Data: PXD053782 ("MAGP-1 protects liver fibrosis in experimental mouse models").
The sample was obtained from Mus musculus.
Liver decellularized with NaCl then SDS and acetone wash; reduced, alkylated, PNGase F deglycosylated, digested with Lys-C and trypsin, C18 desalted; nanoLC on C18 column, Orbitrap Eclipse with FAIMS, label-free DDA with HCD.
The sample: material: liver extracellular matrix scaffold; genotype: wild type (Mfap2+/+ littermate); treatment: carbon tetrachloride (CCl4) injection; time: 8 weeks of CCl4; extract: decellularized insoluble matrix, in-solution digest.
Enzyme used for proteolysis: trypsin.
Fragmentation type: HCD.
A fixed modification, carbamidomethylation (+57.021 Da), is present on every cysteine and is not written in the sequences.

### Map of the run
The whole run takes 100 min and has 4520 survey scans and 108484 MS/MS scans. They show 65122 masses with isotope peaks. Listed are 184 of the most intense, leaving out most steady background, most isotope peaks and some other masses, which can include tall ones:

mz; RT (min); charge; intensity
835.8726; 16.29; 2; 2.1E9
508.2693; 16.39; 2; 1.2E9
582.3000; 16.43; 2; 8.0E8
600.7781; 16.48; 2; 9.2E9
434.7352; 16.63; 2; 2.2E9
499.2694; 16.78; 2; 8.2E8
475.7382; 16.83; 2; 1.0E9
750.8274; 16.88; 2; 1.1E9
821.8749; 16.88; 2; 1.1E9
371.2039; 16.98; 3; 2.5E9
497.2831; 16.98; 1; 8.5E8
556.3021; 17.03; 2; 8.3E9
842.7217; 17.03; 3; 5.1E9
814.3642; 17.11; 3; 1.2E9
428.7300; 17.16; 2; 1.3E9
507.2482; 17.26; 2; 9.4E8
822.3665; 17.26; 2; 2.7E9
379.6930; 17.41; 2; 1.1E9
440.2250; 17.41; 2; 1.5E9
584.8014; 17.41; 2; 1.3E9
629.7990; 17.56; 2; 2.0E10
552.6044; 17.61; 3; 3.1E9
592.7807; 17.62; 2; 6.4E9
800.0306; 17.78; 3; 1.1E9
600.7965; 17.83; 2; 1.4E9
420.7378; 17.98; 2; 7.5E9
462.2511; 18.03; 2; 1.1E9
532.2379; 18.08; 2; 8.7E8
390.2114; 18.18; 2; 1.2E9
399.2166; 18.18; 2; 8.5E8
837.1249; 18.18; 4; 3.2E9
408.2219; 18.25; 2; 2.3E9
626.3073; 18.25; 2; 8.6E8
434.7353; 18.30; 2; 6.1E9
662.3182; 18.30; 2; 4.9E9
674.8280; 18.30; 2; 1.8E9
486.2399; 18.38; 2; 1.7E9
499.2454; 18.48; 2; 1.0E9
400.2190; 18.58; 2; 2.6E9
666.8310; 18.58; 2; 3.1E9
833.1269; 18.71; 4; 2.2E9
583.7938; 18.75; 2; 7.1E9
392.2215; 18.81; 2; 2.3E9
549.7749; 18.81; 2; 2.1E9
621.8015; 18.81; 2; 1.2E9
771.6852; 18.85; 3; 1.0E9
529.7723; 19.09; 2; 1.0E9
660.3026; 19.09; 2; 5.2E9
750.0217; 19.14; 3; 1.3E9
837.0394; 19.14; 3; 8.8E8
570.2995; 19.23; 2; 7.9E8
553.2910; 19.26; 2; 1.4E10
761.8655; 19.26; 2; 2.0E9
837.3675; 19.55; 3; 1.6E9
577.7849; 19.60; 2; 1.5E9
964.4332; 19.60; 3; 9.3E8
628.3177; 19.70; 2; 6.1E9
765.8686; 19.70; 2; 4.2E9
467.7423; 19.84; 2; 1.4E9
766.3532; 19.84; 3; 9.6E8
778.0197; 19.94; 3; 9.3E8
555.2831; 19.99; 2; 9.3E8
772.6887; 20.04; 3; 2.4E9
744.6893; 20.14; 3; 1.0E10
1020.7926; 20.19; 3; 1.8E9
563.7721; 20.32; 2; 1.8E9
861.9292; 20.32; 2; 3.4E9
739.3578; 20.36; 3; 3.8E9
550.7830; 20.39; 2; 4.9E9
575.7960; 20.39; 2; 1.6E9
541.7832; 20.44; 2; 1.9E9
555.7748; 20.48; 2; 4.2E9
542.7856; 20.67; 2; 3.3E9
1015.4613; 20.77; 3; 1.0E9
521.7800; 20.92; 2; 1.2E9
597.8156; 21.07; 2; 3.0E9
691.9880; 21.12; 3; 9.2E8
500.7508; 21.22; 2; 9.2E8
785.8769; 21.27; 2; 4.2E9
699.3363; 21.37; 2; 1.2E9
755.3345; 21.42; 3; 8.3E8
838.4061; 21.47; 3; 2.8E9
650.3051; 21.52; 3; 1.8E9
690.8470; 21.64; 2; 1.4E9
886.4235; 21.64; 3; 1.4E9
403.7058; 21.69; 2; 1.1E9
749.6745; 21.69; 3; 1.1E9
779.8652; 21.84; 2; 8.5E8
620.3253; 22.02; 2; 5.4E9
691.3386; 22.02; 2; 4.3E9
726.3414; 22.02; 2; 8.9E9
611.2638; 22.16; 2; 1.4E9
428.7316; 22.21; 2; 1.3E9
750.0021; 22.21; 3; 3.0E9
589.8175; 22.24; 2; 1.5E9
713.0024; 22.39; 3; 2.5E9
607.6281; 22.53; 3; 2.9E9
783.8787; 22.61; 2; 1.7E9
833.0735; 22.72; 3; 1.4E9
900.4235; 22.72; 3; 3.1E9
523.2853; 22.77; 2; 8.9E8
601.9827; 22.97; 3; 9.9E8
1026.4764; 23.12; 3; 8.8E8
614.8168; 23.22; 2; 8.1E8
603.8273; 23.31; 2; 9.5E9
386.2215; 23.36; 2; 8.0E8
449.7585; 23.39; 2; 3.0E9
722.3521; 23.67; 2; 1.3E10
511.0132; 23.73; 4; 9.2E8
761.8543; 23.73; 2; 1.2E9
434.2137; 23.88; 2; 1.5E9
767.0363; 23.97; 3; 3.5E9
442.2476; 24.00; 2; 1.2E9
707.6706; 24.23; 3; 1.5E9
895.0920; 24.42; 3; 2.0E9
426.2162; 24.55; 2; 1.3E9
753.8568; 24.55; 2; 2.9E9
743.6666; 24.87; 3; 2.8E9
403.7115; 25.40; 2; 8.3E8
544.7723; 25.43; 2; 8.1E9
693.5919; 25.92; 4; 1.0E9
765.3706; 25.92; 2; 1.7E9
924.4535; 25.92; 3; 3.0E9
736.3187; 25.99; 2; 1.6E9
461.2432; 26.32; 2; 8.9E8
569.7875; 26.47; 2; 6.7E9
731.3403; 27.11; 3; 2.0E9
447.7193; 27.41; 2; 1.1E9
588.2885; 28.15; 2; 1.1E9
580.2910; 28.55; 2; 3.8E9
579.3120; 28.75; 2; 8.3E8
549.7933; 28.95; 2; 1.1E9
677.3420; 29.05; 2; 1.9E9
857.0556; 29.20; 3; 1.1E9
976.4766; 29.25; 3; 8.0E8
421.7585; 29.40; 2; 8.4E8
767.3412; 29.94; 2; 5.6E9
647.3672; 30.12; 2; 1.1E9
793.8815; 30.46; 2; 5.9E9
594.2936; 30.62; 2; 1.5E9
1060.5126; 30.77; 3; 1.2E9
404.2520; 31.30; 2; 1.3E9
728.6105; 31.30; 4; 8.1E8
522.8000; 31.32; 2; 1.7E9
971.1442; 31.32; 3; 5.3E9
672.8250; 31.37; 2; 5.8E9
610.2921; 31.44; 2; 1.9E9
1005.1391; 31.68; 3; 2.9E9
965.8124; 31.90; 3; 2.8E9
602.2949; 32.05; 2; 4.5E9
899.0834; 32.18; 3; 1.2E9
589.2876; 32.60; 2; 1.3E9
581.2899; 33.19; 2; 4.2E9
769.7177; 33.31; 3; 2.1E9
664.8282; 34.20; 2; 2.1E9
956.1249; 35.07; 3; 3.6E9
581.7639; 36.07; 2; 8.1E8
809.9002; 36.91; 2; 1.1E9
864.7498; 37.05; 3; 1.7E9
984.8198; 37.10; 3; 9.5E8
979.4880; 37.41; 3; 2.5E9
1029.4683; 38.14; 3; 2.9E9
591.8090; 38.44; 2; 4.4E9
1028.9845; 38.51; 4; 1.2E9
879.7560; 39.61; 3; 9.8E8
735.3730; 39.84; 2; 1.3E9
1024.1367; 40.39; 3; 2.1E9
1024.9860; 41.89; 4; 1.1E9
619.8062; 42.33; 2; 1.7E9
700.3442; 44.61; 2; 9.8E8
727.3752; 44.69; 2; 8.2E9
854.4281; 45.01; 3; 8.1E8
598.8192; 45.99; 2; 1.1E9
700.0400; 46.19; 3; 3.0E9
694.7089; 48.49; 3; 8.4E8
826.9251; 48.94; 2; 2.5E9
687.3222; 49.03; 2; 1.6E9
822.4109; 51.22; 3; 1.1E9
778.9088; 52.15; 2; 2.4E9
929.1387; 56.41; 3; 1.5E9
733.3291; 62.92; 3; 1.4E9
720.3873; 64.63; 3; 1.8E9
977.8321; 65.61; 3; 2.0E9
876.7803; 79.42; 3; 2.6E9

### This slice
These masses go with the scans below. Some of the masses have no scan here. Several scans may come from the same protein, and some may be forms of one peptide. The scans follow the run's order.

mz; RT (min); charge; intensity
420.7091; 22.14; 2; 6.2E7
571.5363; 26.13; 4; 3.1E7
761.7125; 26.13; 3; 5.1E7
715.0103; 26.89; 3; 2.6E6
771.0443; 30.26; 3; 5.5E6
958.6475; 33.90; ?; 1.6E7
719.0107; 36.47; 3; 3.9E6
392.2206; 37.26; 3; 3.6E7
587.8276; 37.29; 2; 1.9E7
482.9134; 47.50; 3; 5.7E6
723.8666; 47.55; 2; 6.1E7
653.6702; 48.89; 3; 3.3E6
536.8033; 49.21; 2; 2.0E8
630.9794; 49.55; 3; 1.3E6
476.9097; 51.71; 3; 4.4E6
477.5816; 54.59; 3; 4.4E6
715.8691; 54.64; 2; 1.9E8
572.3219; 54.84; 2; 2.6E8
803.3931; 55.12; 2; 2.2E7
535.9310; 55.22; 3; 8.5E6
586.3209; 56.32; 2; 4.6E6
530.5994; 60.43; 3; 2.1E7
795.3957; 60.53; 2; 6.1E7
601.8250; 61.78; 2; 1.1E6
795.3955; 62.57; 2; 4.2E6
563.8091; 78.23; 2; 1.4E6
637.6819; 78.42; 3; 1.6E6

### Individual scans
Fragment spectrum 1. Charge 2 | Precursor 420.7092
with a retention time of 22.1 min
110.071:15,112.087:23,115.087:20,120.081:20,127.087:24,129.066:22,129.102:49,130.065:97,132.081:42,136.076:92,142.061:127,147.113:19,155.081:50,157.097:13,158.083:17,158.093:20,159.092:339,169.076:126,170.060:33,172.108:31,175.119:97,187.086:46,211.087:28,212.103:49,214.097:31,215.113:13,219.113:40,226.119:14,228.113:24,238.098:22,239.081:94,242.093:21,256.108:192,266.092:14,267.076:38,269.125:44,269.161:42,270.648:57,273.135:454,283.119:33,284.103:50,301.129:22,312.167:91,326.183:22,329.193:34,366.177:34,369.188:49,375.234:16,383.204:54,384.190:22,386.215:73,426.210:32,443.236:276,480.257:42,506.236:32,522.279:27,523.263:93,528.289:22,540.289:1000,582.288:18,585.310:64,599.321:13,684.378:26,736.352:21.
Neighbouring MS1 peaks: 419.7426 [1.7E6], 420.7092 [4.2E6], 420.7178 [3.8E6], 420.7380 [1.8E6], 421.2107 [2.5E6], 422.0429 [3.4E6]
First choice: NWPGGPGR (prob. 0.99)
Protein: EMILIN-1 (Emilin1, Q99K41)
Peak labels: 175.12 [y1], 329.19 [y3], 386.22 [y4], 443.24 [y5], 540.29 [y6], 270.65 [y6²⁺], 301.13 [b2], 158.09 [y1-NH3], 215.11 [y2-NH3], 312.17 [y3-NH3], 369.19 [y4-NH3], 426.21 [y5-NH3], 523.26 [y6-NH3], 283.12 [b2-H2O], 284.10 [b2-NH3], 273.14 [a2], 127.09 [int. PG-CO], 155.08 [int. PG], 212.10 [int. PGG], 269.13 [int. GGPG], 366.18 [int. PGGPG], 112.09 [immonium R-NH3], 159.09 [immonium W]

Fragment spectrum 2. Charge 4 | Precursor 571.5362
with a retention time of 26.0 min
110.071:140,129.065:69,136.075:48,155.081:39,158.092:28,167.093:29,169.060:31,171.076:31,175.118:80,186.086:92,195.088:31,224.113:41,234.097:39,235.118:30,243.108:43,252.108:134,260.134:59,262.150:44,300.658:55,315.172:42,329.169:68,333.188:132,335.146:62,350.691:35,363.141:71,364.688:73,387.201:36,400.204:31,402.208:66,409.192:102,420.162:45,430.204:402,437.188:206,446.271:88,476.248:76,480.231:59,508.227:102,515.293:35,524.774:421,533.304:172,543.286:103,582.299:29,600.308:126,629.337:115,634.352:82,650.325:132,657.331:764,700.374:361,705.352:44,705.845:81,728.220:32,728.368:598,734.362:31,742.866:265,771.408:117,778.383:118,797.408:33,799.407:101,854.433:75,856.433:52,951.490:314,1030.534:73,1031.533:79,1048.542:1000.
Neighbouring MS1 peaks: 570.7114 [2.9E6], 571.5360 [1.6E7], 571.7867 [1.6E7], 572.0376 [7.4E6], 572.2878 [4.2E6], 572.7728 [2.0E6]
First choice: RGSELGGAAGQGGHPPGYTSLASR (prob. 0.99)
Protein: EMILIN-1 (Emilin1, Q99K41)
Peak labels: 175.12 [y1], 262.15 [y2], 333.19 [y3], 446.27 [y4], 533.30 [y5], 634.35 [y6], 797.41 [y7], 854.43 [y8], 951.49 [y9], 476.25 [y9²⁺], 1048.54 [y10], 524.77 [y10²⁺], 650.33 [y13²⁺], 742.87 [y15²⁺], 778.38 [y16²⁺], 430.20 [b4], 543.29 [b5], 600.31 [b6], 300.66 [b6²⁺], 657.33 [b7], 329.17 [b7²⁺], 728.37 [b8], 364.69 [b8²⁺], 799.41 [b9], 400.20 [b9²⁺], 856.43 [b10], 158.09 [y1-NH3], 515.29 [y5-H2O], 1030.53 [y10-H2O], 705.35 [y14-H2O²⁺], 705.85 [y14-NH3²⁺], 582.30 [b6-H2O], 402.21 [a4], 629.34 [a7], 700.37 [a8], 771.41 [a9], 129.07 [int. GA], 155.08 [int. PG], 167.09 [int. GH-CO], 186.09 [int. GQ], 195.09 [int. GH], 235.12 [int. HP], 243.11 [int. GQG], 252.11 [int. GGH], 110.07 [immonium H], 136.08 [immonium Y], 1031.53 [y10-H2O+i]

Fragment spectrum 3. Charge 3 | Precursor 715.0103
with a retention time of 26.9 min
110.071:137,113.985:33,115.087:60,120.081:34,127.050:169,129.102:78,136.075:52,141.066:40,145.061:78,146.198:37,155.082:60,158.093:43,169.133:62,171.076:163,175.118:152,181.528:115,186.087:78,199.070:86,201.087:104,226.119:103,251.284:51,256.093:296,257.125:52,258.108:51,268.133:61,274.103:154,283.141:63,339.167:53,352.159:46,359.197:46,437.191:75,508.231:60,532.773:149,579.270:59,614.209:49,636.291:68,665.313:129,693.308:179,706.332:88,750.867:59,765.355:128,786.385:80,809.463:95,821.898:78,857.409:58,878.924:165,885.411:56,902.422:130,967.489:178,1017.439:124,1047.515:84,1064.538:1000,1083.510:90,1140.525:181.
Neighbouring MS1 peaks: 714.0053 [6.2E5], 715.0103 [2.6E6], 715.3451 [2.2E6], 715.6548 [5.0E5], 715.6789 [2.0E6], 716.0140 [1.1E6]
First choice: GSELGGAAGQGGHPP[Oxidation]GYTSLASR (prob. 0.35)
Protein: EMILIN-1 (Emilin1, Q99K41), if the peptide is right
Peak labels: 175.12 [y1], 967.49 [y9], 1064.54 [y10], 532.77 [y10²⁺], 750.87 [y15²⁺], 786.39 [y16²⁺], 821.90 [y17²⁺], 878.92 [y19²⁺], 145.06 [b2], 274.10 [b3], 885.41 [b11], 158.09 [y1-NH3], 1047.52 [y10-NH3], 127.05 [b2-H2O], 256.09 [b3-H2O], 636.29 [b15-H2O²⁺], 857.41 [a11], 171.08 [int. P[Oxidation]G], 186.09 [int. GQ], 257.13 [int. AGQ], 110.07 [immonium H], 136.08 [immonium Y]

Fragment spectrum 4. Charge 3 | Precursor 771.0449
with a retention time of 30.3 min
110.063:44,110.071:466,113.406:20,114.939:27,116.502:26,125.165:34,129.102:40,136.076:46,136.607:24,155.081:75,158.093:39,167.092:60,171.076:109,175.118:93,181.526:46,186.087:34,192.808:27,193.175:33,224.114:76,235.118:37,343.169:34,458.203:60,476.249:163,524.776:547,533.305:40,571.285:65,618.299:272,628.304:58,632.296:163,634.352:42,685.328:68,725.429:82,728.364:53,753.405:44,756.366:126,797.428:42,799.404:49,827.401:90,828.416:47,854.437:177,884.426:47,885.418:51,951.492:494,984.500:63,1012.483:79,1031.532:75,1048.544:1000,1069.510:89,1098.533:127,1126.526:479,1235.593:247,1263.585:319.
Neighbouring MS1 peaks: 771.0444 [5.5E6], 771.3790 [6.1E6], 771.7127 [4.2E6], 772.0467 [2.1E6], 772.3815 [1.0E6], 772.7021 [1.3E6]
First choice: RGS[Formyl]ELGGAAGQGGHPPGYTSLASR (prob. 0.40); else [Formyl]-RGSELGGAAGQGGHPPGYTSLASR (prob. 0.40)
Protein: EMILIN-1 (Emilin1, Q99K41), if the peptide is right
Peak labels for the first candidate: 175.12 [y1], 533.31 [y5], 634.35 [y6], 854.44 [y8], 951.49 [y9], 476.25 [y9²⁺], 1048.54 [y10], 524.78 [y10²⁺], 458.20 [b4], 571.29 [b5], 628.30 [b6], 685.33 [b7], 343.17 [b7²⁺], 756.37 [b8], 827.40 [b9], 884.43 [b10], 1012.48 [b11], 1069.51 [b12], 1126.53 [b13], 1263.59 [b14], 632.30 [b14²⁺], 158.09 [y1-NH3], 799.40 [a9], 1098.53 [a13], 1235.59 [a14], 155.08 [int. PG], 186.09 [int. GQ], 235.12 [int. HP], 110.07 [immonium H], 136.08 [immonium Y]

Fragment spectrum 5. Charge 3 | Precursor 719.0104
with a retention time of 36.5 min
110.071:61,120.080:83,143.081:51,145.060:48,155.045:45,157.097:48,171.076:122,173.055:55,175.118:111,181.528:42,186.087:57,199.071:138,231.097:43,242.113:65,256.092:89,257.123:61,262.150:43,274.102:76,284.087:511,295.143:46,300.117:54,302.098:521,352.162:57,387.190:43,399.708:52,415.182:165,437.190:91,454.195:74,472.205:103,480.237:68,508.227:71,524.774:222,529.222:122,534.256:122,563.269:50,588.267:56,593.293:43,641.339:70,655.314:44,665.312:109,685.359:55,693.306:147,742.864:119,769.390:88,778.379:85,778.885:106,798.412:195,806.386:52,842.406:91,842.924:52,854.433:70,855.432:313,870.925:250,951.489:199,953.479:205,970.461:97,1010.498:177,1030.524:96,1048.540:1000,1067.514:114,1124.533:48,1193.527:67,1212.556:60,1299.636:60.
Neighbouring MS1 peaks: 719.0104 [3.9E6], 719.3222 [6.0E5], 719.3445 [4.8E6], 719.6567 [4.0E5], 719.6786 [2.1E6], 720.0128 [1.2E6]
Against scan 2, this peptide measures about 128.11 Da lighter. The peaks in common include that scan's y1, y2, y8, y9, y10, y10²⁺, y15²⁺ and y16²⁺. Moved by the same mass: scan 2's b4 to 302.10 (b3 here), b5 to 415.18 (b4 here), b6 to 472.21 (b5 here), b7 to 529.22 (b6 here).
First choice: [Formyl]-GSELGGAAGQGGHPPGYTSLASR (prob. 0.75); else GS[Formyl]ELGGAAGQGGHPPGYTSLASR (prob. 0.15)
Protein: EMILIN-1 (Emilin1, Q99K41)
Peak labels for the first candidate: 175.12 [y1], 262.15 [y2], 854.43 [y8], 951.49 [y9], 1048.54 [y10], 524.77 [y10²⁺], 1299.64 [y13], 742.86 [y15²⁺], 778.38 [y16²⁺], 842.41 [y18²⁺], 870.93 [y19²⁺], 173.06 [b2], 302.10 [b3], 415.18 [b4], 472.21 [b5], 529.22 [b6], 1030.52 [y10-H2O], 155.05 [b2-H2O], 284.09 [b3-H2O], 454.20 [b5-H2O], 145.06 [a2], 274.10 [a3], 387.19 [a4], 143.08 [int. AA], 186.09 [int. GQ], 257.12 [int. AGQ], 110.07 [immonium H], 778.89 [y16²⁺+i]

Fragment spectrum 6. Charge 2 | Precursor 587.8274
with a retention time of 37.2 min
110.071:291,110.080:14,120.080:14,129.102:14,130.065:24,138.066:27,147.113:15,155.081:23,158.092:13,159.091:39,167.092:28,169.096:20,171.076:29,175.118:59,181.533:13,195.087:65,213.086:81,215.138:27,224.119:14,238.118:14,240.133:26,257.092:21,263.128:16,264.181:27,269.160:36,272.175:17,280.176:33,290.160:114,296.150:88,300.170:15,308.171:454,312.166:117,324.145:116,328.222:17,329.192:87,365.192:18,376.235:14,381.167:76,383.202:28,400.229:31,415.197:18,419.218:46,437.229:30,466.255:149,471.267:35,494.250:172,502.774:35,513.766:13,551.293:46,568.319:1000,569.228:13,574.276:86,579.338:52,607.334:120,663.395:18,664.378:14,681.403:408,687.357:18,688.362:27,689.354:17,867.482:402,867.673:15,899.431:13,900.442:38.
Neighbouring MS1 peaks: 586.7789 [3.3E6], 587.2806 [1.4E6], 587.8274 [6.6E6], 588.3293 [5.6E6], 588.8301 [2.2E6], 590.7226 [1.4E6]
First choice: LGHWLPAAPGR (prob. 0.99)
Protein: EMILIN-1 (Emilin1, Q99K41)
Peak labels: 175.12 [y1], 329.19 [y3], 400.23 [y4], 471.27 [y5], 568.32 [y6], 681.40 [y7], 867.48 [y8], 502.77 [y9²⁺], 308.17 [b3], 494.25 [b4], 607.33 [b5], 158.09 [y1-NH3], 312.17 [y3-NH3], 383.20 [y4-NH3], 551.29 [y6-NH3], 664.38 [y7-NH3], 290.16 [b3-H2O], 280.18 [a3], 466.26 [a4], 579.34 [a5], 155.08 [int. PG], 167.09 [int. GH-CO], 169.10 [int. PA], 195.09 [int. GH], 240.13 [int. PAA], 272.18 [int. WL-CO], 296.15 [int. HW-CO], 300.17 [int. WL], 324.15 [int. HW], 381.17 [int. GHW], 437.23 [int. HWL], 110.07 [immonium H], 159.09 [immonium W]

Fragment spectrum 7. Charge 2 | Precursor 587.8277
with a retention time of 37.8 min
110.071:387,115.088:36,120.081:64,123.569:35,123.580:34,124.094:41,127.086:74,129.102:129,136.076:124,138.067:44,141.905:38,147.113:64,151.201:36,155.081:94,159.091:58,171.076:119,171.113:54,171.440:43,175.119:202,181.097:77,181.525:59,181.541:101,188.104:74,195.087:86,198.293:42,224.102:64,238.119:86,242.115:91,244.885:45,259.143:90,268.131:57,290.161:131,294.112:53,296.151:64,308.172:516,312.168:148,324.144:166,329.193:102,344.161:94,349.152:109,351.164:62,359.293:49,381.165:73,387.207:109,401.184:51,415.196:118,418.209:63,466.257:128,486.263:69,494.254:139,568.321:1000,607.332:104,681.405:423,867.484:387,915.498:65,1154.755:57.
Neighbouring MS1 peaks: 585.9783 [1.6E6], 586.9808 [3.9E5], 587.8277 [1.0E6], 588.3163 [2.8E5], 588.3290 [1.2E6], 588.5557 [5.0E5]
Same precursor as scan 6. The peaks in common include that scan's b3, b4, b5, y1, y3, y6, y7 and y8.
First choice: LGHWLPAAPGR (prob. 0.99)
Protein: EMILIN-1 (Emilin1, Q99K41)
Peak labels: 175.12 [y1], 329.19 [y3], 568.32 [y6], 681.41 [y7], 867.48 [y8], 171.11 [b2], 308.17 [b3], 494.25 [b4], 607.33 [b5], 312.17 [y3-NH3], 290.16 [b3-H2O], 466.26 [a4], 127.09 [int. PG-CO], 155.08 [int. PG], 195.09 [int. GH], 296.15 [int. HW-CO], 324.14 [int. HW], 381.17 [int. GHW], 110.07 [immonium H], 159.09 [immonium W]

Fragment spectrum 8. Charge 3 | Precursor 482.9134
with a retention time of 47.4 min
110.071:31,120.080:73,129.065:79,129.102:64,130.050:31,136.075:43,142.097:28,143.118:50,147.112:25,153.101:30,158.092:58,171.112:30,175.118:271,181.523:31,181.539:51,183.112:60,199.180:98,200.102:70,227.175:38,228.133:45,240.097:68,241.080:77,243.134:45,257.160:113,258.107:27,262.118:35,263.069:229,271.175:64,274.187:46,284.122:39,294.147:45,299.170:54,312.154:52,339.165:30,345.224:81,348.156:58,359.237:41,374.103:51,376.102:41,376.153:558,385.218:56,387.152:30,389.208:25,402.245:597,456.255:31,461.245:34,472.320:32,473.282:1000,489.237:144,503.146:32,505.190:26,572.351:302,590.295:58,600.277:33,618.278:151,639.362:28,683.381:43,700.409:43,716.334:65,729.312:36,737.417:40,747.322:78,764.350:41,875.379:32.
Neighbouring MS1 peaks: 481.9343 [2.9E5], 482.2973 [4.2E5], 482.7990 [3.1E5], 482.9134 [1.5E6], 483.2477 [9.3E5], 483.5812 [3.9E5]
First choice: M[Oxidation]DLLEEQVAGAVR (prob. 0.99)
Protein: EMILIN-1 (Emilin1, Q99K41)
Peak labels: 175.12 [y1], 274.19 [y2], 345.22 [y3], 402.25 [y4], 473.28 [y5], 572.35 [y6], 700.41 [y7], 263.07 [b2], 376.15 [b3], 489.24 [b4], 618.28 [b5], 747.32 [b6], 875.38 [b7], 158.09 [y1-NH3], 257.16 [y2-NH3], 385.22 [y4-NH3], 456.26 [y5-NH3], 683.38 [y7-NH3], 312.15 [b3-CH4SO], 729.31 [b6-H2O], 348.16 [a3], 461.25 [a4], 129.07 [int. AG], 143.12 [int. VA-CO], 171.11 [int. VA], 199.18 [int. LL-CO], 200.10 [int. AGA], 227.18 [int. LL], 228.13 [int. QV], 240.10 [int. EQ-H2O], 243.13 [int. LE], 258.11 [int. EQ], 299.17 [int. QVA], 387.15 [int. EEQ]

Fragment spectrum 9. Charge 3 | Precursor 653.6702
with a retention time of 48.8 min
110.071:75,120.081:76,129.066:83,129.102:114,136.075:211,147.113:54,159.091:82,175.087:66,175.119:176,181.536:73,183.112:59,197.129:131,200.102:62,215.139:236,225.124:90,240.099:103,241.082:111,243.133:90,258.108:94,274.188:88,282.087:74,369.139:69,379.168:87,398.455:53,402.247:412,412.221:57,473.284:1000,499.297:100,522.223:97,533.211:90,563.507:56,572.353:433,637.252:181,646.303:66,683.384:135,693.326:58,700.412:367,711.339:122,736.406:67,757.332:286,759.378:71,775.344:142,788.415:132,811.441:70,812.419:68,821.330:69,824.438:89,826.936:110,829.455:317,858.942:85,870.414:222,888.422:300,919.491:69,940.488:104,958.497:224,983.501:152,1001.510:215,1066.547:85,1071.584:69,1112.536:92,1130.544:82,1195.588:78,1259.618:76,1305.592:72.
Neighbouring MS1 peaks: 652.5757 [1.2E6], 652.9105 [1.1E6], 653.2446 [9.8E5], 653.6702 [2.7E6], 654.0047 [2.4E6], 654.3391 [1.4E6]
Against scan 8, this peptide measures about 512.27 Da heavier. The peaks in common include scan 8's y1, y2, y4, y5, y6 and y7. Shifted by that mass: that scan's b2 to 775.34 (b7 here), b3 to 888.42 (b8 here), b4 to 1001.51 (b9 here), b5 to 1130.54 (b10 here).
First choice: ELGGRM[Oxidation]DLLEEQVAGAVR (prob. 0.99)
Protein: EMILIN-1 (Emilin1, Q99K41)
Peak labels: 175.12 [y1], 274.19 [y2], 402.25 [y4], 473.28 [y5], 572.35 [y6], 700.41 [y7], 829.46 [y8], 958.50 [y9], 1071.58 [y10], 858.94 [y16²⁺], 243.13 [b2], 775.34 [b7], 888.42 [b8], 1001.51 [b9], 1130.54 [b10], 683.38 [y7-NH3], 811.44 [y8-H2O], 812.42 [y8-NH3], 940.49 [y9-H2O], 826.94 [y16-CH4SO²⁺], 225.12 [b2-H2O], 711.34 [b7-CH4SO], 757.33 [b7-H2O], 379.17 [b7-H2O²⁺], 870.41 [b8-H2O], 983.50 [b9-H2O], 1112.54 [b10-H2O], 215.14 [a2], 129.07 [int. AG], 200.10 [int. AGA], 240.10 [int. EQ-H2O], 258.11 [int. EQ]

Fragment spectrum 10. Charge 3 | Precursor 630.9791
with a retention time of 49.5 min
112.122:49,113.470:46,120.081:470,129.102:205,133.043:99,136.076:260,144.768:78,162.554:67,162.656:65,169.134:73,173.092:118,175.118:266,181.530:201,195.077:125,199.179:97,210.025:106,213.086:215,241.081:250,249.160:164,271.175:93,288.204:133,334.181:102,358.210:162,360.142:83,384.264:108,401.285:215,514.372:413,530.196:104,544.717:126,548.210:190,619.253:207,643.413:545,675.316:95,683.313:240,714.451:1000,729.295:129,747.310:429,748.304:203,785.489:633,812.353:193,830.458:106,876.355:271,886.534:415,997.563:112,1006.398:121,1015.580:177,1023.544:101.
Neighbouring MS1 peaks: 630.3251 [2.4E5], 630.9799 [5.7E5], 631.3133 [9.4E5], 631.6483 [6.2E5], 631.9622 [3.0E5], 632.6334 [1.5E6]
First choice: ERM[Oxidation]DAQEETAAEILLR (prob. 0.99)
Protein: EMILIN-1 (Emilin1, Q99K41)
Peak labels: 175.12 [y1], 288.20 [y2], 401.29 [y3], 514.37 [y4], 643.41 [y5], 714.45 [y6], 785.49 [y7], 886.53 [y8], 1015.58 [y9], 548.21 [b4], 619.25 [b5], 747.31 [b6], 876.36 [b7], 271.18 [y2-NH3], 384.26 [y3-NH3], 997.56 [y9-H2O], 530.20 [b4-H2O], 683.31 [b6-CH4SO], 729.30 [b6-H2O], 812.35 [b7-CH4SO], 544.72 [b9-H2O²⁺], 173.09 [int. TA], 360.14 [int. EET]

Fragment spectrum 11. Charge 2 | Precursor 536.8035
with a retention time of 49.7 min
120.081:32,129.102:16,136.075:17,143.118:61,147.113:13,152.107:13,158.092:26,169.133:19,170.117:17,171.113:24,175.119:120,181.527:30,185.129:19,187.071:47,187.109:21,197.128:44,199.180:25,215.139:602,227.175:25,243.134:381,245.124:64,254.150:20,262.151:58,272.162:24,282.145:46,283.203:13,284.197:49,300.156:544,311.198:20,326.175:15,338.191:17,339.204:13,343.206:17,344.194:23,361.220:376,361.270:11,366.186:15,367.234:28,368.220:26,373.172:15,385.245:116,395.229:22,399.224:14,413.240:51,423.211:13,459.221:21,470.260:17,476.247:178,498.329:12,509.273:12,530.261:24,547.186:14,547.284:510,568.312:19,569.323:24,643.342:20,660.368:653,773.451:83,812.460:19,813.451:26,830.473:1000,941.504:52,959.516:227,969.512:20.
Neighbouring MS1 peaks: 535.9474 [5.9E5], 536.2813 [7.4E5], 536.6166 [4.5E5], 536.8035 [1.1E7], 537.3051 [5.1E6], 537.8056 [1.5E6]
First choice: LEGLLAN[Deamidated]VSR (prob. 0.99)
Protein: EMILIN-1 (Emilin1, Q99K41)
Peak labels: 175.12 [y1], 262.15 [y2], 361.22 [y3], 476.25 [y4], 547.28 [y5], 660.37 [y6], 773.45 [y7], 830.47 [y8], 959.52 [y9], 243.13 [b2], 300.16 [b3], 413.24 [b4], 158.09 [y1-NH3], 245.12 [y2-NH3], 343.21 [y3-H2O], 344.19 [y3-NH3], 459.22 [y4-NH3], 530.26 [y5-NH3], 643.34 [y6-NH3], 812.46 [y8-H2O], 813.45 [y8-NH3], 941.50 [y9-H2O], 282.15 [b3-H2O], 395.23 [b4-H2O], 215.14 [a2], 272.16 [a3], 385.25 [a4], 143.12 [int. GL-CO], 171.11 [int. GL], 185.13 [int. LA], 187.07 [int. EG], 187.11 [int. VS], 199.18 [int. LL-CO], 227.18 [int. LL], 284.20 [int. GLL], 373.17 [int. AN[Deamidated]VS], 399.22 [int. LAN[Deamidated]V]

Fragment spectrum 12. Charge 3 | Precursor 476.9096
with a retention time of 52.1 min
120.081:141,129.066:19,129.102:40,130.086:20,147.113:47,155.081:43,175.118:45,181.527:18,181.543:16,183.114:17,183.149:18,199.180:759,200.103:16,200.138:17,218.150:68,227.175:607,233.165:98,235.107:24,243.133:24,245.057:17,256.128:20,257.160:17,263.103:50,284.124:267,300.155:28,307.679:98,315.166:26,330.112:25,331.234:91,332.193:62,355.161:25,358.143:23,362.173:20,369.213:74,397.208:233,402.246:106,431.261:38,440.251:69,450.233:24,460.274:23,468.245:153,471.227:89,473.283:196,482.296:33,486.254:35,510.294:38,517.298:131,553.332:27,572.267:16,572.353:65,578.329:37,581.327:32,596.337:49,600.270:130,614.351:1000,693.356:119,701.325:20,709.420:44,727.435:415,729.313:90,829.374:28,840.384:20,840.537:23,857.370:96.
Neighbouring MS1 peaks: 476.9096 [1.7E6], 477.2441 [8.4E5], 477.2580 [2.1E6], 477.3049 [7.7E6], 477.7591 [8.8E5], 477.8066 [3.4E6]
First choice: M[Oxidation]D[Dehydrated]LLEEQVAGAVR (prob. 0.40)
Protein: EMILIN-1 (Emilin1, Q99K41), if the peptide is right
Peak labels: 175.12 [y1], 402.25 [y4], 473.28 [y5], 572.35 [y6], 245.06 [b2], 358.14 [b3], 471.23 [b4], 600.27 [b5], 729.31 [b6], 857.37 [b7], 257.16 [y2-NH3], 829.37 [a7]

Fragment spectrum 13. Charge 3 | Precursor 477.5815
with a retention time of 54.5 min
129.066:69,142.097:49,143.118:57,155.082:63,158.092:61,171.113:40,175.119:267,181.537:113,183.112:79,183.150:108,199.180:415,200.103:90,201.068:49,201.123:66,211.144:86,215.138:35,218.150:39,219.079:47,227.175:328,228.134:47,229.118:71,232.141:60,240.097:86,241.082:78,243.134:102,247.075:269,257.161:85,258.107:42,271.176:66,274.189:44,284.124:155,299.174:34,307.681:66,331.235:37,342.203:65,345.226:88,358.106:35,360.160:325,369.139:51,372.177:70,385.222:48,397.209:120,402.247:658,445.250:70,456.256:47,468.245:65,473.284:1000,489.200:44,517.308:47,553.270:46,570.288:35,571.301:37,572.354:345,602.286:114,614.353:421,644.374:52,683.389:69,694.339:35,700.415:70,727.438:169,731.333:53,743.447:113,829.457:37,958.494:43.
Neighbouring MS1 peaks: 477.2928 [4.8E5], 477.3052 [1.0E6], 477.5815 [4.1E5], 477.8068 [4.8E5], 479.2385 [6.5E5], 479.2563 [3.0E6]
Relative to scan 8, the neutral mass is about 16.00 Da lighter. The peaks in common include scan 8's y1, y2, y3, y4, y5, y6 and y7. Moved by the same mass: scan 8's b2 to 247.08, b3 to 360.16, b5 to 602.29, b6 to 731.33.
First choice: MDLLEEQVAGAVR (prob. 0.99)
Protein: EMILIN-1 (Emilin1, Q99K41)
Peak labels: 175.12 [y1], 274.19 [y2], 345.23 [y3], 402.25 [y4], 473.28 [y5], 572.35 [y6], 700.42 [y7], 829.46 [y8], 958.49 [y9], 247.08 [b2], 360.16 [b3], 602.29 [b5], 731.33 [b6], 158.09 [y1-NH3], 257.16 [y2-NH3], 385.22 [y4-NH3], 456.26 [y5-NH3], 683.39 [y7-NH3], 219.08 [a2], 129.07 [int. AG], 143.12 [int. VA-CO], 171.11 [int. VA], 199.18 [int. LL-CO], 200.10 [int. AGA], 201.12 [int. DL-CO], 215.14 [int. LE-CO], 227.18 [int. LL], 228.13 [int. QV], 229.12 [int. DL], 240.10 [int. EQ-H2O], 243.13 [int. LE], 258.11 [int. EQ], 299.17 [int. QVA], 342.20 [int. DLL], 372.18 [int. LEE]

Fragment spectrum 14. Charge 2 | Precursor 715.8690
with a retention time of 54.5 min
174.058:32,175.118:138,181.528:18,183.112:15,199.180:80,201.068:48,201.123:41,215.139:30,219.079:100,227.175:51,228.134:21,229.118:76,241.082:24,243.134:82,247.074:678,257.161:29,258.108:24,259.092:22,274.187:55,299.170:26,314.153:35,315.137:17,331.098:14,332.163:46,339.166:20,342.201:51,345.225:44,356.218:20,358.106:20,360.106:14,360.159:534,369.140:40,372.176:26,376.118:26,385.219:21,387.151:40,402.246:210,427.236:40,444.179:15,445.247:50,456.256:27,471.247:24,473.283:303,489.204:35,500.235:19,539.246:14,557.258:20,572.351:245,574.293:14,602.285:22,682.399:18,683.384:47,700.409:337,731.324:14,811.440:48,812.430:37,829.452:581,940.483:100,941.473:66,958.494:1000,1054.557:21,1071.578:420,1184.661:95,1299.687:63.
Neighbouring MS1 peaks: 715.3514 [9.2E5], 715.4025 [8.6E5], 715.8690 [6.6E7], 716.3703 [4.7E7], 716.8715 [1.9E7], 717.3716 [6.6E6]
The same neutral mass as scan 13, at another charge and at about the same time. The peaks in common include that scan's y2, y3, y4, y5, y6, y7, y8 and y9.
First choice: MDLLEEQVAGAVR (prob. 0.99)
Protein: EMILIN-1 (Emilin1, Q99K41)
Peak labels: 175.12 [y1], 274.19 [y2], 345.23 [y3], 402.25 [y4], 473.28 [y5], 572.35 [y6], 700.41 [y7], 829.45 [y8], 958.49 [y9], 1071.58 [y10], 1184.66 [y11], 1299.69 [y12], 247.07 [b2], 360.16 [b3], 602.29 [b5], 731.32 [b6], 257.16 [y2-NH3], 385.22 [y4-NH3], 456.26 [y5-NH3], 683.38 [y7-NH3], 811.44 [y8-H2O], 812.43 [y8-NH3], 940.48 [y9-H2O], 941.47 [y9-NH3], 1054.56 [y10-NH3], 219.08 [a2], 332.16 [a3], 574.29 [a5], 199.18 [int. LL-CO], 201.12 [int. DL-CO], 215.14 [int. LE-CO], 227.18 [int. LL], 228.13 [int. QV], 229.12 [int. DL], 241.08 [int. EE-H2O], 243.13 [int. LE], 258.11 [int. EQ], 259.09 [int. EE], 299.17 [int. QVA], 342.20 [int. DLL], 356.22 [int. LLE], 369.14 [int. EEQ-H2O], 372.18 [int. LEE], 387.15 [int. EEQ], 471.25 [int. DLLE], 500.24 [int. LEEQ]

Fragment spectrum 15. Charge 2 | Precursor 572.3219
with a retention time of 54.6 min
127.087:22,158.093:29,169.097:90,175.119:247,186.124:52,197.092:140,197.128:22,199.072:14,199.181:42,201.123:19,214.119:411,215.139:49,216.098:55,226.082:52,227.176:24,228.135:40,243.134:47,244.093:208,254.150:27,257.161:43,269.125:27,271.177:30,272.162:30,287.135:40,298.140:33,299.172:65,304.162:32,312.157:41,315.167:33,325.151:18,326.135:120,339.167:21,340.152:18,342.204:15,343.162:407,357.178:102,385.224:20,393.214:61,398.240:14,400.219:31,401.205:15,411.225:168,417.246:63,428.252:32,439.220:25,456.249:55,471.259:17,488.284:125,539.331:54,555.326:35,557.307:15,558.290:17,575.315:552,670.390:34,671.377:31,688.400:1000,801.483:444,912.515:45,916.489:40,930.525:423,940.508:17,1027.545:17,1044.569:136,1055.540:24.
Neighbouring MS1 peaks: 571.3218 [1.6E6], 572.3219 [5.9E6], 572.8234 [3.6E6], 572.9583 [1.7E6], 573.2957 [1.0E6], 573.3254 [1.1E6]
First choice: VNEILSALER (prob. 0.99)
Protein: EMILIN-1 (Emilin1, Q99K41)
Peak labels: 175.12 [y1], 304.16 [y2], 417.25 [y3], 488.28 [y4], 575.32 [y5], 688.40 [y6], 801.48 [y7], 930.53 [y8], 1044.57 [y9], 214.12 [b2], 343.16 [b3], 456.25 [b4], 158.09 [y1-NH3], 287.14 [y2-NH3], 400.22 [y3-NH3], 471.26 [y4-NH3], 557.31 [y5-H2O], 558.29 [y5-NH3], 670.39 [y6-H2O], 671.38 [y6-NH3], 912.52 [y8-H2O], 1027.55 [y9-NH3], 197.09 [b2-NH3], 325.15 [b3-H2O], 326.14 [b3-NH3], 439.22 [b4-NH3], 186.12 [a2], 315.17 [a3], 428.25 [a4], 199.18 [int. IL-CO], 201.12 [int. LS], 215.14 [int. EI-CO], 216.10 [int. NE-CO], 226.08 [int. NE-H2O], 227.18 [int. IL], 243.13 [int. EI], 244.09 [int. NE], 254.15 [int. LSA-H2O], 272.16 [int. LSA], 339.17 [int. NEI-H2O], 357.18 [int. NEI], 401.21 [int. SALE]

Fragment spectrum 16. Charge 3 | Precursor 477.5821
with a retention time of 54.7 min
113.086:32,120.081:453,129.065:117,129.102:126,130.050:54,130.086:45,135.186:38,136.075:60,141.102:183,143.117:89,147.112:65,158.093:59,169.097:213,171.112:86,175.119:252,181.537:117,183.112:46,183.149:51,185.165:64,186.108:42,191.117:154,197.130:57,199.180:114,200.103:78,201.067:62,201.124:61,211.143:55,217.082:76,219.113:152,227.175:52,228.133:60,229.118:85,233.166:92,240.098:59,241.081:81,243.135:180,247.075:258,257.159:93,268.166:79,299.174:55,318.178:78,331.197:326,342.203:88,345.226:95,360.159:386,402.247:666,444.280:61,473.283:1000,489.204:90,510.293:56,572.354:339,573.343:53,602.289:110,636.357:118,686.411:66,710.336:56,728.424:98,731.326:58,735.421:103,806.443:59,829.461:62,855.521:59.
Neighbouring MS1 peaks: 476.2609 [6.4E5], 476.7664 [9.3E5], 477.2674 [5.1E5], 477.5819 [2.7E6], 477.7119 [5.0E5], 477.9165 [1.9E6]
The same neutral mass as scan 14, in a different charge state and at about the same time. The peaks in common include that scan's b5, b6, y1, y3, y4, y5, y6 and y8.
First choice: MDLLEEQVAGAVR (prob. 0.99)
Protein: EMILIN-1 (Emilin1, Q99K41)
Peak labels: 175.12 [y1], 345.23 [y3], 402.25 [y4], 473.28 [y5], 572.35 [y6], 829.46 [y8], 247.08 [b2], 360.16 [b3], 602.29 [b5], 731.33 [b6], 158.09 [y1-NH3], 257.16 [y2-NH3], 129.07 [int. AG], 143.12 [int. VA-CO], 171.11 [int. VA], 199.18 [int. LL-CO], 200.10 [int. AGA], 201.12 [int. DL-CO], 227.18 [int. LL], 228.13 [int. QV], 229.12 [int. DL], 243.14 [int. LE], 299.17 [int. QVA], 342.20 [int. DLL]

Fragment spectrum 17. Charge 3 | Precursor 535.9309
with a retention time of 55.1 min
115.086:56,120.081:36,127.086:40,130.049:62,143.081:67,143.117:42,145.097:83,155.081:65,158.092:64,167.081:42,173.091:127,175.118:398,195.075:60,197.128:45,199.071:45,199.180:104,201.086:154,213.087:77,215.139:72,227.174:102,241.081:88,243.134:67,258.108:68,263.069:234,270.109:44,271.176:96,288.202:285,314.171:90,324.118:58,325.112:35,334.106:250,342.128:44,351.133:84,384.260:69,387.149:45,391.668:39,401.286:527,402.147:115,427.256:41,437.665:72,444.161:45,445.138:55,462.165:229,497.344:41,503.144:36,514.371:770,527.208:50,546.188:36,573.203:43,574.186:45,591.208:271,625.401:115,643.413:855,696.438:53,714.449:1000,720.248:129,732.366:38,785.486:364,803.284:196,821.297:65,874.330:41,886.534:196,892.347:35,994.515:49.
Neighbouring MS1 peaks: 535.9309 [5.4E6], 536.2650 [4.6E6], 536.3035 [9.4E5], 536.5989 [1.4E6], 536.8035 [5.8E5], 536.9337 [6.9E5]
Against scan 10, the neutral mass is about 285.14 Da lighter. Recurring here: scan 10's y1, y2, y3, y4, y5, y6, y7 and y8. Moved by the same mass: that scan's b4 to 263.07 (b2 here), b5 to 334.11 (b3 here), b6 to 462.17 (b4 here), b7 to 591.21 (b5 here).
First choice: M[Oxidation]DAQEETAAEILLR (prob. 0.99)
Protein: EMILIN-1 (Emilin1, Q99K41)
Peak labels: 175.12 [y1], 288.20 [y2], 401.29 [y3], 514.37 [y4], 643.41 [y5], 714.45 [y6], 785.49 [y7], 886.53 [y8], 263.07 [b2], 334.11 [b3], 462.17 [b4], 591.21 [b5], 720.25 [b6], 821.30 [b7], 158.09 [y1-NH3], 271.18 [y2-NH3], 384.26 [y3-NH3], 497.34 [y4-NH3], 625.40 [y5-H2O], 696.44 [y6-H2O], 199.07 [b2-CH4SO], 270.11 [b3-CH4SO], 445.14 [b4-NH3], 527.21 [b5-CH4SO], 574.19 [b5-NH3], 803.28 [b7-H2O], 874.33 [b8-H2O], 115.09 [int. AA-CO], 143.08 [int. AA], 145.10 [int. TA-CO], 155.08 [int. TA-H2O], 173.09 [int. TA], 199.18 [int. IL-CO], 201.09 [int. AE], 215.14 [int. EI-CO], 227.17 [int. IL], 243.13 [int. EI], 258.11 [int. QE], 314.17 [int. AEI], 387.15 [int. QEE], 427.26 [int. AEIL]

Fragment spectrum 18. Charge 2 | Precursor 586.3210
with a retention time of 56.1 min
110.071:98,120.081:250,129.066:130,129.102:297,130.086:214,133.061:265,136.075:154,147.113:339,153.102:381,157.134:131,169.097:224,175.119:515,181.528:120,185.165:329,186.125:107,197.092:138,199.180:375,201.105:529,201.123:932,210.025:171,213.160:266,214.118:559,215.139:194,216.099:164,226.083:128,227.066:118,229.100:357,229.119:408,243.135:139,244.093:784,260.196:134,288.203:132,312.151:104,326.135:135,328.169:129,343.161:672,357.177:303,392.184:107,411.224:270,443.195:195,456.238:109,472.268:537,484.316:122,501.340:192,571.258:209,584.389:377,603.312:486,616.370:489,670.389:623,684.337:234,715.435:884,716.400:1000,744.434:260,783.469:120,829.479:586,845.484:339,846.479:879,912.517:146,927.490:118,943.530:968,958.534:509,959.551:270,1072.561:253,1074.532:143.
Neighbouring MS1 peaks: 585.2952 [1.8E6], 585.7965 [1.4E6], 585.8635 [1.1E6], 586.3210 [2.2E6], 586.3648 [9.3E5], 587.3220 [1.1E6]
Relative to scan 15, the neutral mass is about 28.00 Da heavier. Shared peaks include that scan's b2, b3, b4 and y1. Moved by the same mass: that scan's y5 to 603.31, y6 to 716.40, y7 to 829.48, y8 to 958.53, y9 to 1072.56.
First choice: VNEILS[Formyl]ALER (prob. 0.85)
Protein: EMILIN-1 (Emilin1, Q99K41)
Peak labels: 175.12 [y1], 603.31 [y5], 716.40 [y6], 829.48 [y7], 958.53 [y8], 1072.56 [y9], 214.12 [b2], 343.16 [b3], 456.24 [b4], 197.09 [b2-NH3], 326.14 [b3-NH3], 186.13 [a2], 357.18 [int. NEI]

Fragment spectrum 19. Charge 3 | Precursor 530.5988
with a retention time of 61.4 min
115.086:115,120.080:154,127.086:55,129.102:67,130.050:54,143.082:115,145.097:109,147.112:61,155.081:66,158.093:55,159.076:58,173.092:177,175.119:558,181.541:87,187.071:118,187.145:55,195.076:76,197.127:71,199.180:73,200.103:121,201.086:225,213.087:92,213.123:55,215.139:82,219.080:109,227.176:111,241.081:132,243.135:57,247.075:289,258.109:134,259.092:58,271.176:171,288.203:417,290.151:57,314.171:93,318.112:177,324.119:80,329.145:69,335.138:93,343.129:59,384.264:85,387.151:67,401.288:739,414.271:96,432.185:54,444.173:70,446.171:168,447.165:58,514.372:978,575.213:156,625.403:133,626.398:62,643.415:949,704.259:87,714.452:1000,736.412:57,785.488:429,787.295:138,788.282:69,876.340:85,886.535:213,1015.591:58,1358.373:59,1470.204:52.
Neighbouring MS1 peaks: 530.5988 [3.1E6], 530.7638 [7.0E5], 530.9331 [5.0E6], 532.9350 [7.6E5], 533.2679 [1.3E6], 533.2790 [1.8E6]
Against scan 17, the neutral mass is about 16.00 Da lighter. The peaks in common include that scan's y1, y2, y3, y4, y5, y6, y7 and y8. Moved by the same mass: that scan's b2 to 247.08, b3 to 318.11, b4 to 446.17, b5 to 575.21, b6 to 704.26.
First choice: MDAQEETAAEILLR (prob. 0.99)
Protein: EMILIN-1 (Emilin1, Q99K41)
Peak labels: 175.12 [y1], 288.20 [y2], 401.29 [y3], 514.37 [y4], 643.42 [y5], 714.45 [y6], 785.49 [y7], 886.54 [y8], 247.08 [b2], 318.11 [b3], 446.17 [b4], 575.21 [b5], 704.26 [b6], 876.34 [b8], 158.09 [y1-NH3], 271.18 [y2-NH3], 384.26 [y3-NH3], 625.40 [y5-H2O], 787.30 [b7-H2O], 788.28 [b7-NH3], 219.08 [a2], 115.09 [int. AA-CO], 143.08 [int. AA], 145.10 [int. TA-CO], 155.08 [int. TA-H2O], 159.08 [int. DA-CO], 173.09 [int. TA], 187.07 [int. DA], 199.18 [int. IL-CO], 200.10 [int. AQ], 201.09 [int. AE], 215.14 [int. EI-CO], 227.18 [int. IL], 241.08 [int. EE-H2O], 243.14 [int. EI], 258.11 [int. QE], 259.09 [int. EE], 314.17 [int. AEI], 329.15 [int. AQE], 387.15 [int. QEE], 444.17 [int. DAQE]

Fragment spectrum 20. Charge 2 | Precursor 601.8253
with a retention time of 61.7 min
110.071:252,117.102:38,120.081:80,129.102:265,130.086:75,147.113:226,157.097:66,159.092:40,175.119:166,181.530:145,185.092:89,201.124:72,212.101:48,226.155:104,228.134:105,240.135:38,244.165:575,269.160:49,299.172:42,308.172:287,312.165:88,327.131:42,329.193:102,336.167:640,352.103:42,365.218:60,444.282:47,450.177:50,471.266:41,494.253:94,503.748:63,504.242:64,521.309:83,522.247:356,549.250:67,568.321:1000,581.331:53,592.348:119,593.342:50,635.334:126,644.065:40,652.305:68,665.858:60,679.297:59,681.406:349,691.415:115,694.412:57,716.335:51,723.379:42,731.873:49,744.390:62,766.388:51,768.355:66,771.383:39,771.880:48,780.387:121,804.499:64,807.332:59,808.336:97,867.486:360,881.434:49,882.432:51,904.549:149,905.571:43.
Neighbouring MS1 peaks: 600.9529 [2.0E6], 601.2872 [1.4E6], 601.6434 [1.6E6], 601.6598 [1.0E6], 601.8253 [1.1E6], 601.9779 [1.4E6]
Against scan 7, this peptide measures about 28.00 Da heavier. Recurring here: that scan's y1, y3, y6, y7 and y8. Moved by the same mass: scan 7's b3 to 336.17, b4 to 522.25, b5 to 635.33.
First choice: [Formyl]-LGHWLPAAPGR (prob. 0.85)
Protein: EMILIN-1 (Emilin1, Q99K41)
Peak labels: 175.12 [y1], 329.19 [y3], 471.27 [y5], 568.32 [y6], 681.41 [y7], 867.49 [y8], 336.17 [b3], 522.25 [b4], 635.33 [b5], 312.17 [y3-NH3], 504.24 [b4-H2O], 308.17 [a3], 494.25 [a4], 240.14 [int. PAA], 110.07 [immonium H], 159.09 [immonium W]

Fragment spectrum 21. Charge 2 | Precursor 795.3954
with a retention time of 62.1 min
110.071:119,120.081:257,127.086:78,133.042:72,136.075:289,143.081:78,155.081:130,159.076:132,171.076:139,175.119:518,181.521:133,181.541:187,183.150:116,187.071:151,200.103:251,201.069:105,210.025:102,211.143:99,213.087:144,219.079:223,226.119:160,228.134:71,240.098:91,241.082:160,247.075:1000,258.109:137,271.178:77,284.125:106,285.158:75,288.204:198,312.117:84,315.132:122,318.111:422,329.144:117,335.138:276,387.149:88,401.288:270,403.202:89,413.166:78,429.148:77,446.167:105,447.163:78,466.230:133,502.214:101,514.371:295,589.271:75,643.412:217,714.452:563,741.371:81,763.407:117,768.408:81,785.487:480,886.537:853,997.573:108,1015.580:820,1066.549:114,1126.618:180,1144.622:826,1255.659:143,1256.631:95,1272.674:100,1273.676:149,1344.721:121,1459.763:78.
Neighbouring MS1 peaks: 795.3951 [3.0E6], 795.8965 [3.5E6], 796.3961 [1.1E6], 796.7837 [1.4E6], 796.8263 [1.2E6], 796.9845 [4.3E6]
Same neutral mass as scan 19, in a different charge state. The peaks in common include scan 19's y1, y2, y3, y4, y5, y6, y7 and y8.
First choice: MDAQEETAAEILLR (prob. 0.99)
Protein: EMILIN-1 (Emilin1, Q99K41)
Peak labels: 175.12 [y1], 288.20 [y2], 401.29 [y3], 514.37 [y4], 643.41 [y5], 714.45 [y6], 785.49 [y7], 886.54 [y8], 1015.58 [y9], 1144.62 [y10], 1272.67 [y11], 247.08 [b2], 318.11 [b3], 446.17 [b4], 271.18 [y2-NH3], 997.57 [y9-H2O], 1126.62 [y10-H2O], 1255.66 [y11-NH3], 429.15 [b4-NH3], 219.08 [a2], 143.08 [int. AA], 159.08 [int. DA-CO], 187.07 [int. DA], 200.10 [int. AQ], 240.10 [int. QE-H2O], 258.11 [int. QE], 315.13 [int. DAQ], 329.14 [int. AQE], 387.15 [int. QEE], 1273.68 [y11+i]

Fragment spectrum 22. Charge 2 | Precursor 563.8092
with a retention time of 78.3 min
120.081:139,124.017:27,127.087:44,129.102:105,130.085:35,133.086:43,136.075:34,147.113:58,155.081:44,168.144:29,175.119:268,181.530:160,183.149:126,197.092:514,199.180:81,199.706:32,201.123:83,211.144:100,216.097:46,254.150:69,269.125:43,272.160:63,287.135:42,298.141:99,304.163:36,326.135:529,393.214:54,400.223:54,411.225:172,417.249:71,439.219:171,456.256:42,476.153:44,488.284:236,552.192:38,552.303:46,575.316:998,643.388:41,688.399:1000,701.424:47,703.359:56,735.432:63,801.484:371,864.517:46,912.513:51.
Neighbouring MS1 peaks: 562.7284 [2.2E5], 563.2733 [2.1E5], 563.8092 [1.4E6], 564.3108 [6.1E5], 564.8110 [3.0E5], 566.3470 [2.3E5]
Relative to scan 15, this peptide measures about 17.03 Da lighter. Recurring here: that scan's y1, y2, y3, y4, y5, y6 and y7. Moved by the same mass: that scan's b2 to 197.09, b3 to 326.14, b4 to 439.22.
First choice: VN[Ammonia-loss]EILSALER (prob. 0.75)
Protein: EMILIN-1 (Emilin1, Q99K41), if the peptide is right
Peak labels: 175.12 [y1], 304.16 [y2], 417.25 [y3], 488.28 [y4], 575.32 [y5], 688.40 [y6], 801.48 [y7], 197.09 [b2], 326.14 [b3], 439.22 [b4], 552.30 [b5], 287.14 [y2-NH3], 400.22 [y3-NH3], 912.51 [y8-H2O], 298.14 [a3], 411.23 [a4], 201.12 [int. LS], 254.15 [int. LSA-H2O], 272.16 [int. LSA]

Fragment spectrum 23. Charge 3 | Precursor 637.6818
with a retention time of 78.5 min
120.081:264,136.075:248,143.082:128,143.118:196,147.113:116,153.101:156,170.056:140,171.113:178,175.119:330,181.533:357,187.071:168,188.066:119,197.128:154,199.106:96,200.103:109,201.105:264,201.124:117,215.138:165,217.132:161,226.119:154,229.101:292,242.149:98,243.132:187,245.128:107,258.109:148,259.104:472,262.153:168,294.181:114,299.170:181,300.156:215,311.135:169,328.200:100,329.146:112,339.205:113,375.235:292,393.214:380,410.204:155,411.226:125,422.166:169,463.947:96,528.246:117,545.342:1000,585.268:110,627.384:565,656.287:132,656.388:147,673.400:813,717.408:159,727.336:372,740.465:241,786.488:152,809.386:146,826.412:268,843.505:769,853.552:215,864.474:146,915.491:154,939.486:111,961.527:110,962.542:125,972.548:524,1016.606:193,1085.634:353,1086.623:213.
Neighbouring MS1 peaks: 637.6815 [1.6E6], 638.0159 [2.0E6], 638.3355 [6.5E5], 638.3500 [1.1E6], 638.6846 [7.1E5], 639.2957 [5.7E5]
First choice: AAGEAQQAVLEGLQGLLSR (prob. 0.99)
Protein: EMILIN-1 (Emilin1, Q99K41)
Peak labels: 175.12 [y1], 262.15 [y2], 375.24 [y3], 545.34 [y5], 673.40 [y6], 786.49 [y7], 843.51 [y8], 972.55 [y9], 1085.63 [y10], 143.08 [b2], 200.10 [b3], 329.15 [b4], 528.25 [b6], 727.34 [b8], 826.41 [b9], 939.49 [b10], 245.13 [y2-NH3], 328.20 [y6-H2O²⁺], 311.14 [b4-H2O], 809.39 [b9-NH3], 143.12 [int. AV-CO], 171.11 [int. AV], 187.07 [int. GE], 201.12 [int. LS], 215.14 [int. LE-CO], 242.15 [int. LQ], 243.13 [int. LE], 258.11 [int. AGE], 299.17 [int. QAV], 300.16 [int. LEG]

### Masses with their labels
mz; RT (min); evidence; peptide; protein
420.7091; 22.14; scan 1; NWPGGPGR; Emilin1
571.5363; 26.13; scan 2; RGSELGGAAGQGGHPPGYTSLASR; Emilin1
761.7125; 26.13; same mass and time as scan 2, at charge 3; RGSELGGAAGQGGHPPGYTSLASR; Emilin1
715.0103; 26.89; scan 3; GSELGGAAGQGGHPP[Oxidation]GYTSLASR (only a guess); Emilin1, if the peptide is right
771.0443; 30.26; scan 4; RGS[Formyl]ELGGAAGQGGHPPGYTSLASR (only a guess); Emilin1, if the peptide is right
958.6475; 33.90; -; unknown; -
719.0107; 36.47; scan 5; [Formyl]-GSELGGAAGQGGHPPGYTSLASR (site uncertain); Emilin1
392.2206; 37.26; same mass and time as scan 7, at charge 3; LGHWLPAAPGR; Emilin1
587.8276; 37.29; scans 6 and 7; LGHWLPAAPGR; Emilin1
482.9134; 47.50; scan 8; M[Oxidation]DLLEEQVAGAVR; Emilin1
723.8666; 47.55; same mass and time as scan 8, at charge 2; M[Oxidation]DLLEEQVAGAVR; Emilin1
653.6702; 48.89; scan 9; ELGGRM[Oxidation]DLLEEQVAGAVR; Emilin1
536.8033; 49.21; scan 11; LEGLLAN[Deamidated]VSR; Emilin1
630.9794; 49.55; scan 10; ERM[Oxidation]DAQEETAAEILLR; Emilin1
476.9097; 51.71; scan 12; M[Oxidation]D[Dehydrated]LLEEQVAGAVR (only a guess); Emilin1, if the peptide is right
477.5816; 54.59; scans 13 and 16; MDLLEEQVAGAVR; Emilin1
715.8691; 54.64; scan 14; MDLLEEQVAGAVR; Emilin1
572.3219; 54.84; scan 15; VNEILSALER; Emilin1
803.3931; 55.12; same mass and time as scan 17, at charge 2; M[Oxidation]DAQEETAAEILLR; Emilin1
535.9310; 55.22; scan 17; M[Oxidation]DAQEETAAEILLR; Emilin1
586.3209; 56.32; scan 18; VNEILS[Formyl]ALER; Emilin1
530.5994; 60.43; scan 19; MDAQEETAAEILLR; Emilin1
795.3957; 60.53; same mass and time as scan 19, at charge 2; MDAQEETAAEILLR; Emilin1
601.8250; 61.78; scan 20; [Formyl]-LGHWLPAAPGR; Emilin1
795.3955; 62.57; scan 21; MDAQEETAAEILLR; Emilin1
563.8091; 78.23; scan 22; VN[Ammonia-loss]EILSALER (uncertain); Emilin1, if the peptide is right
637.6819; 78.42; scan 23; AAGEAQQAVLEGLQGLLSR; Emilin1

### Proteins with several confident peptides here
- Scans 1, 2, 5, 6, 7, 8, 9, 10, 11, 13, 14, 15, 16, 17, 18, 19, 20, 21 and 23: 11 peptides of EMILIN-1 (Emilin1, Q99K41). These scans cover residues 384-407, 428-446, 450-477, 494-503, 524-542 and 545-560 of its 1017 residues. Scans 3, 4, 12 and 22 may belong here too.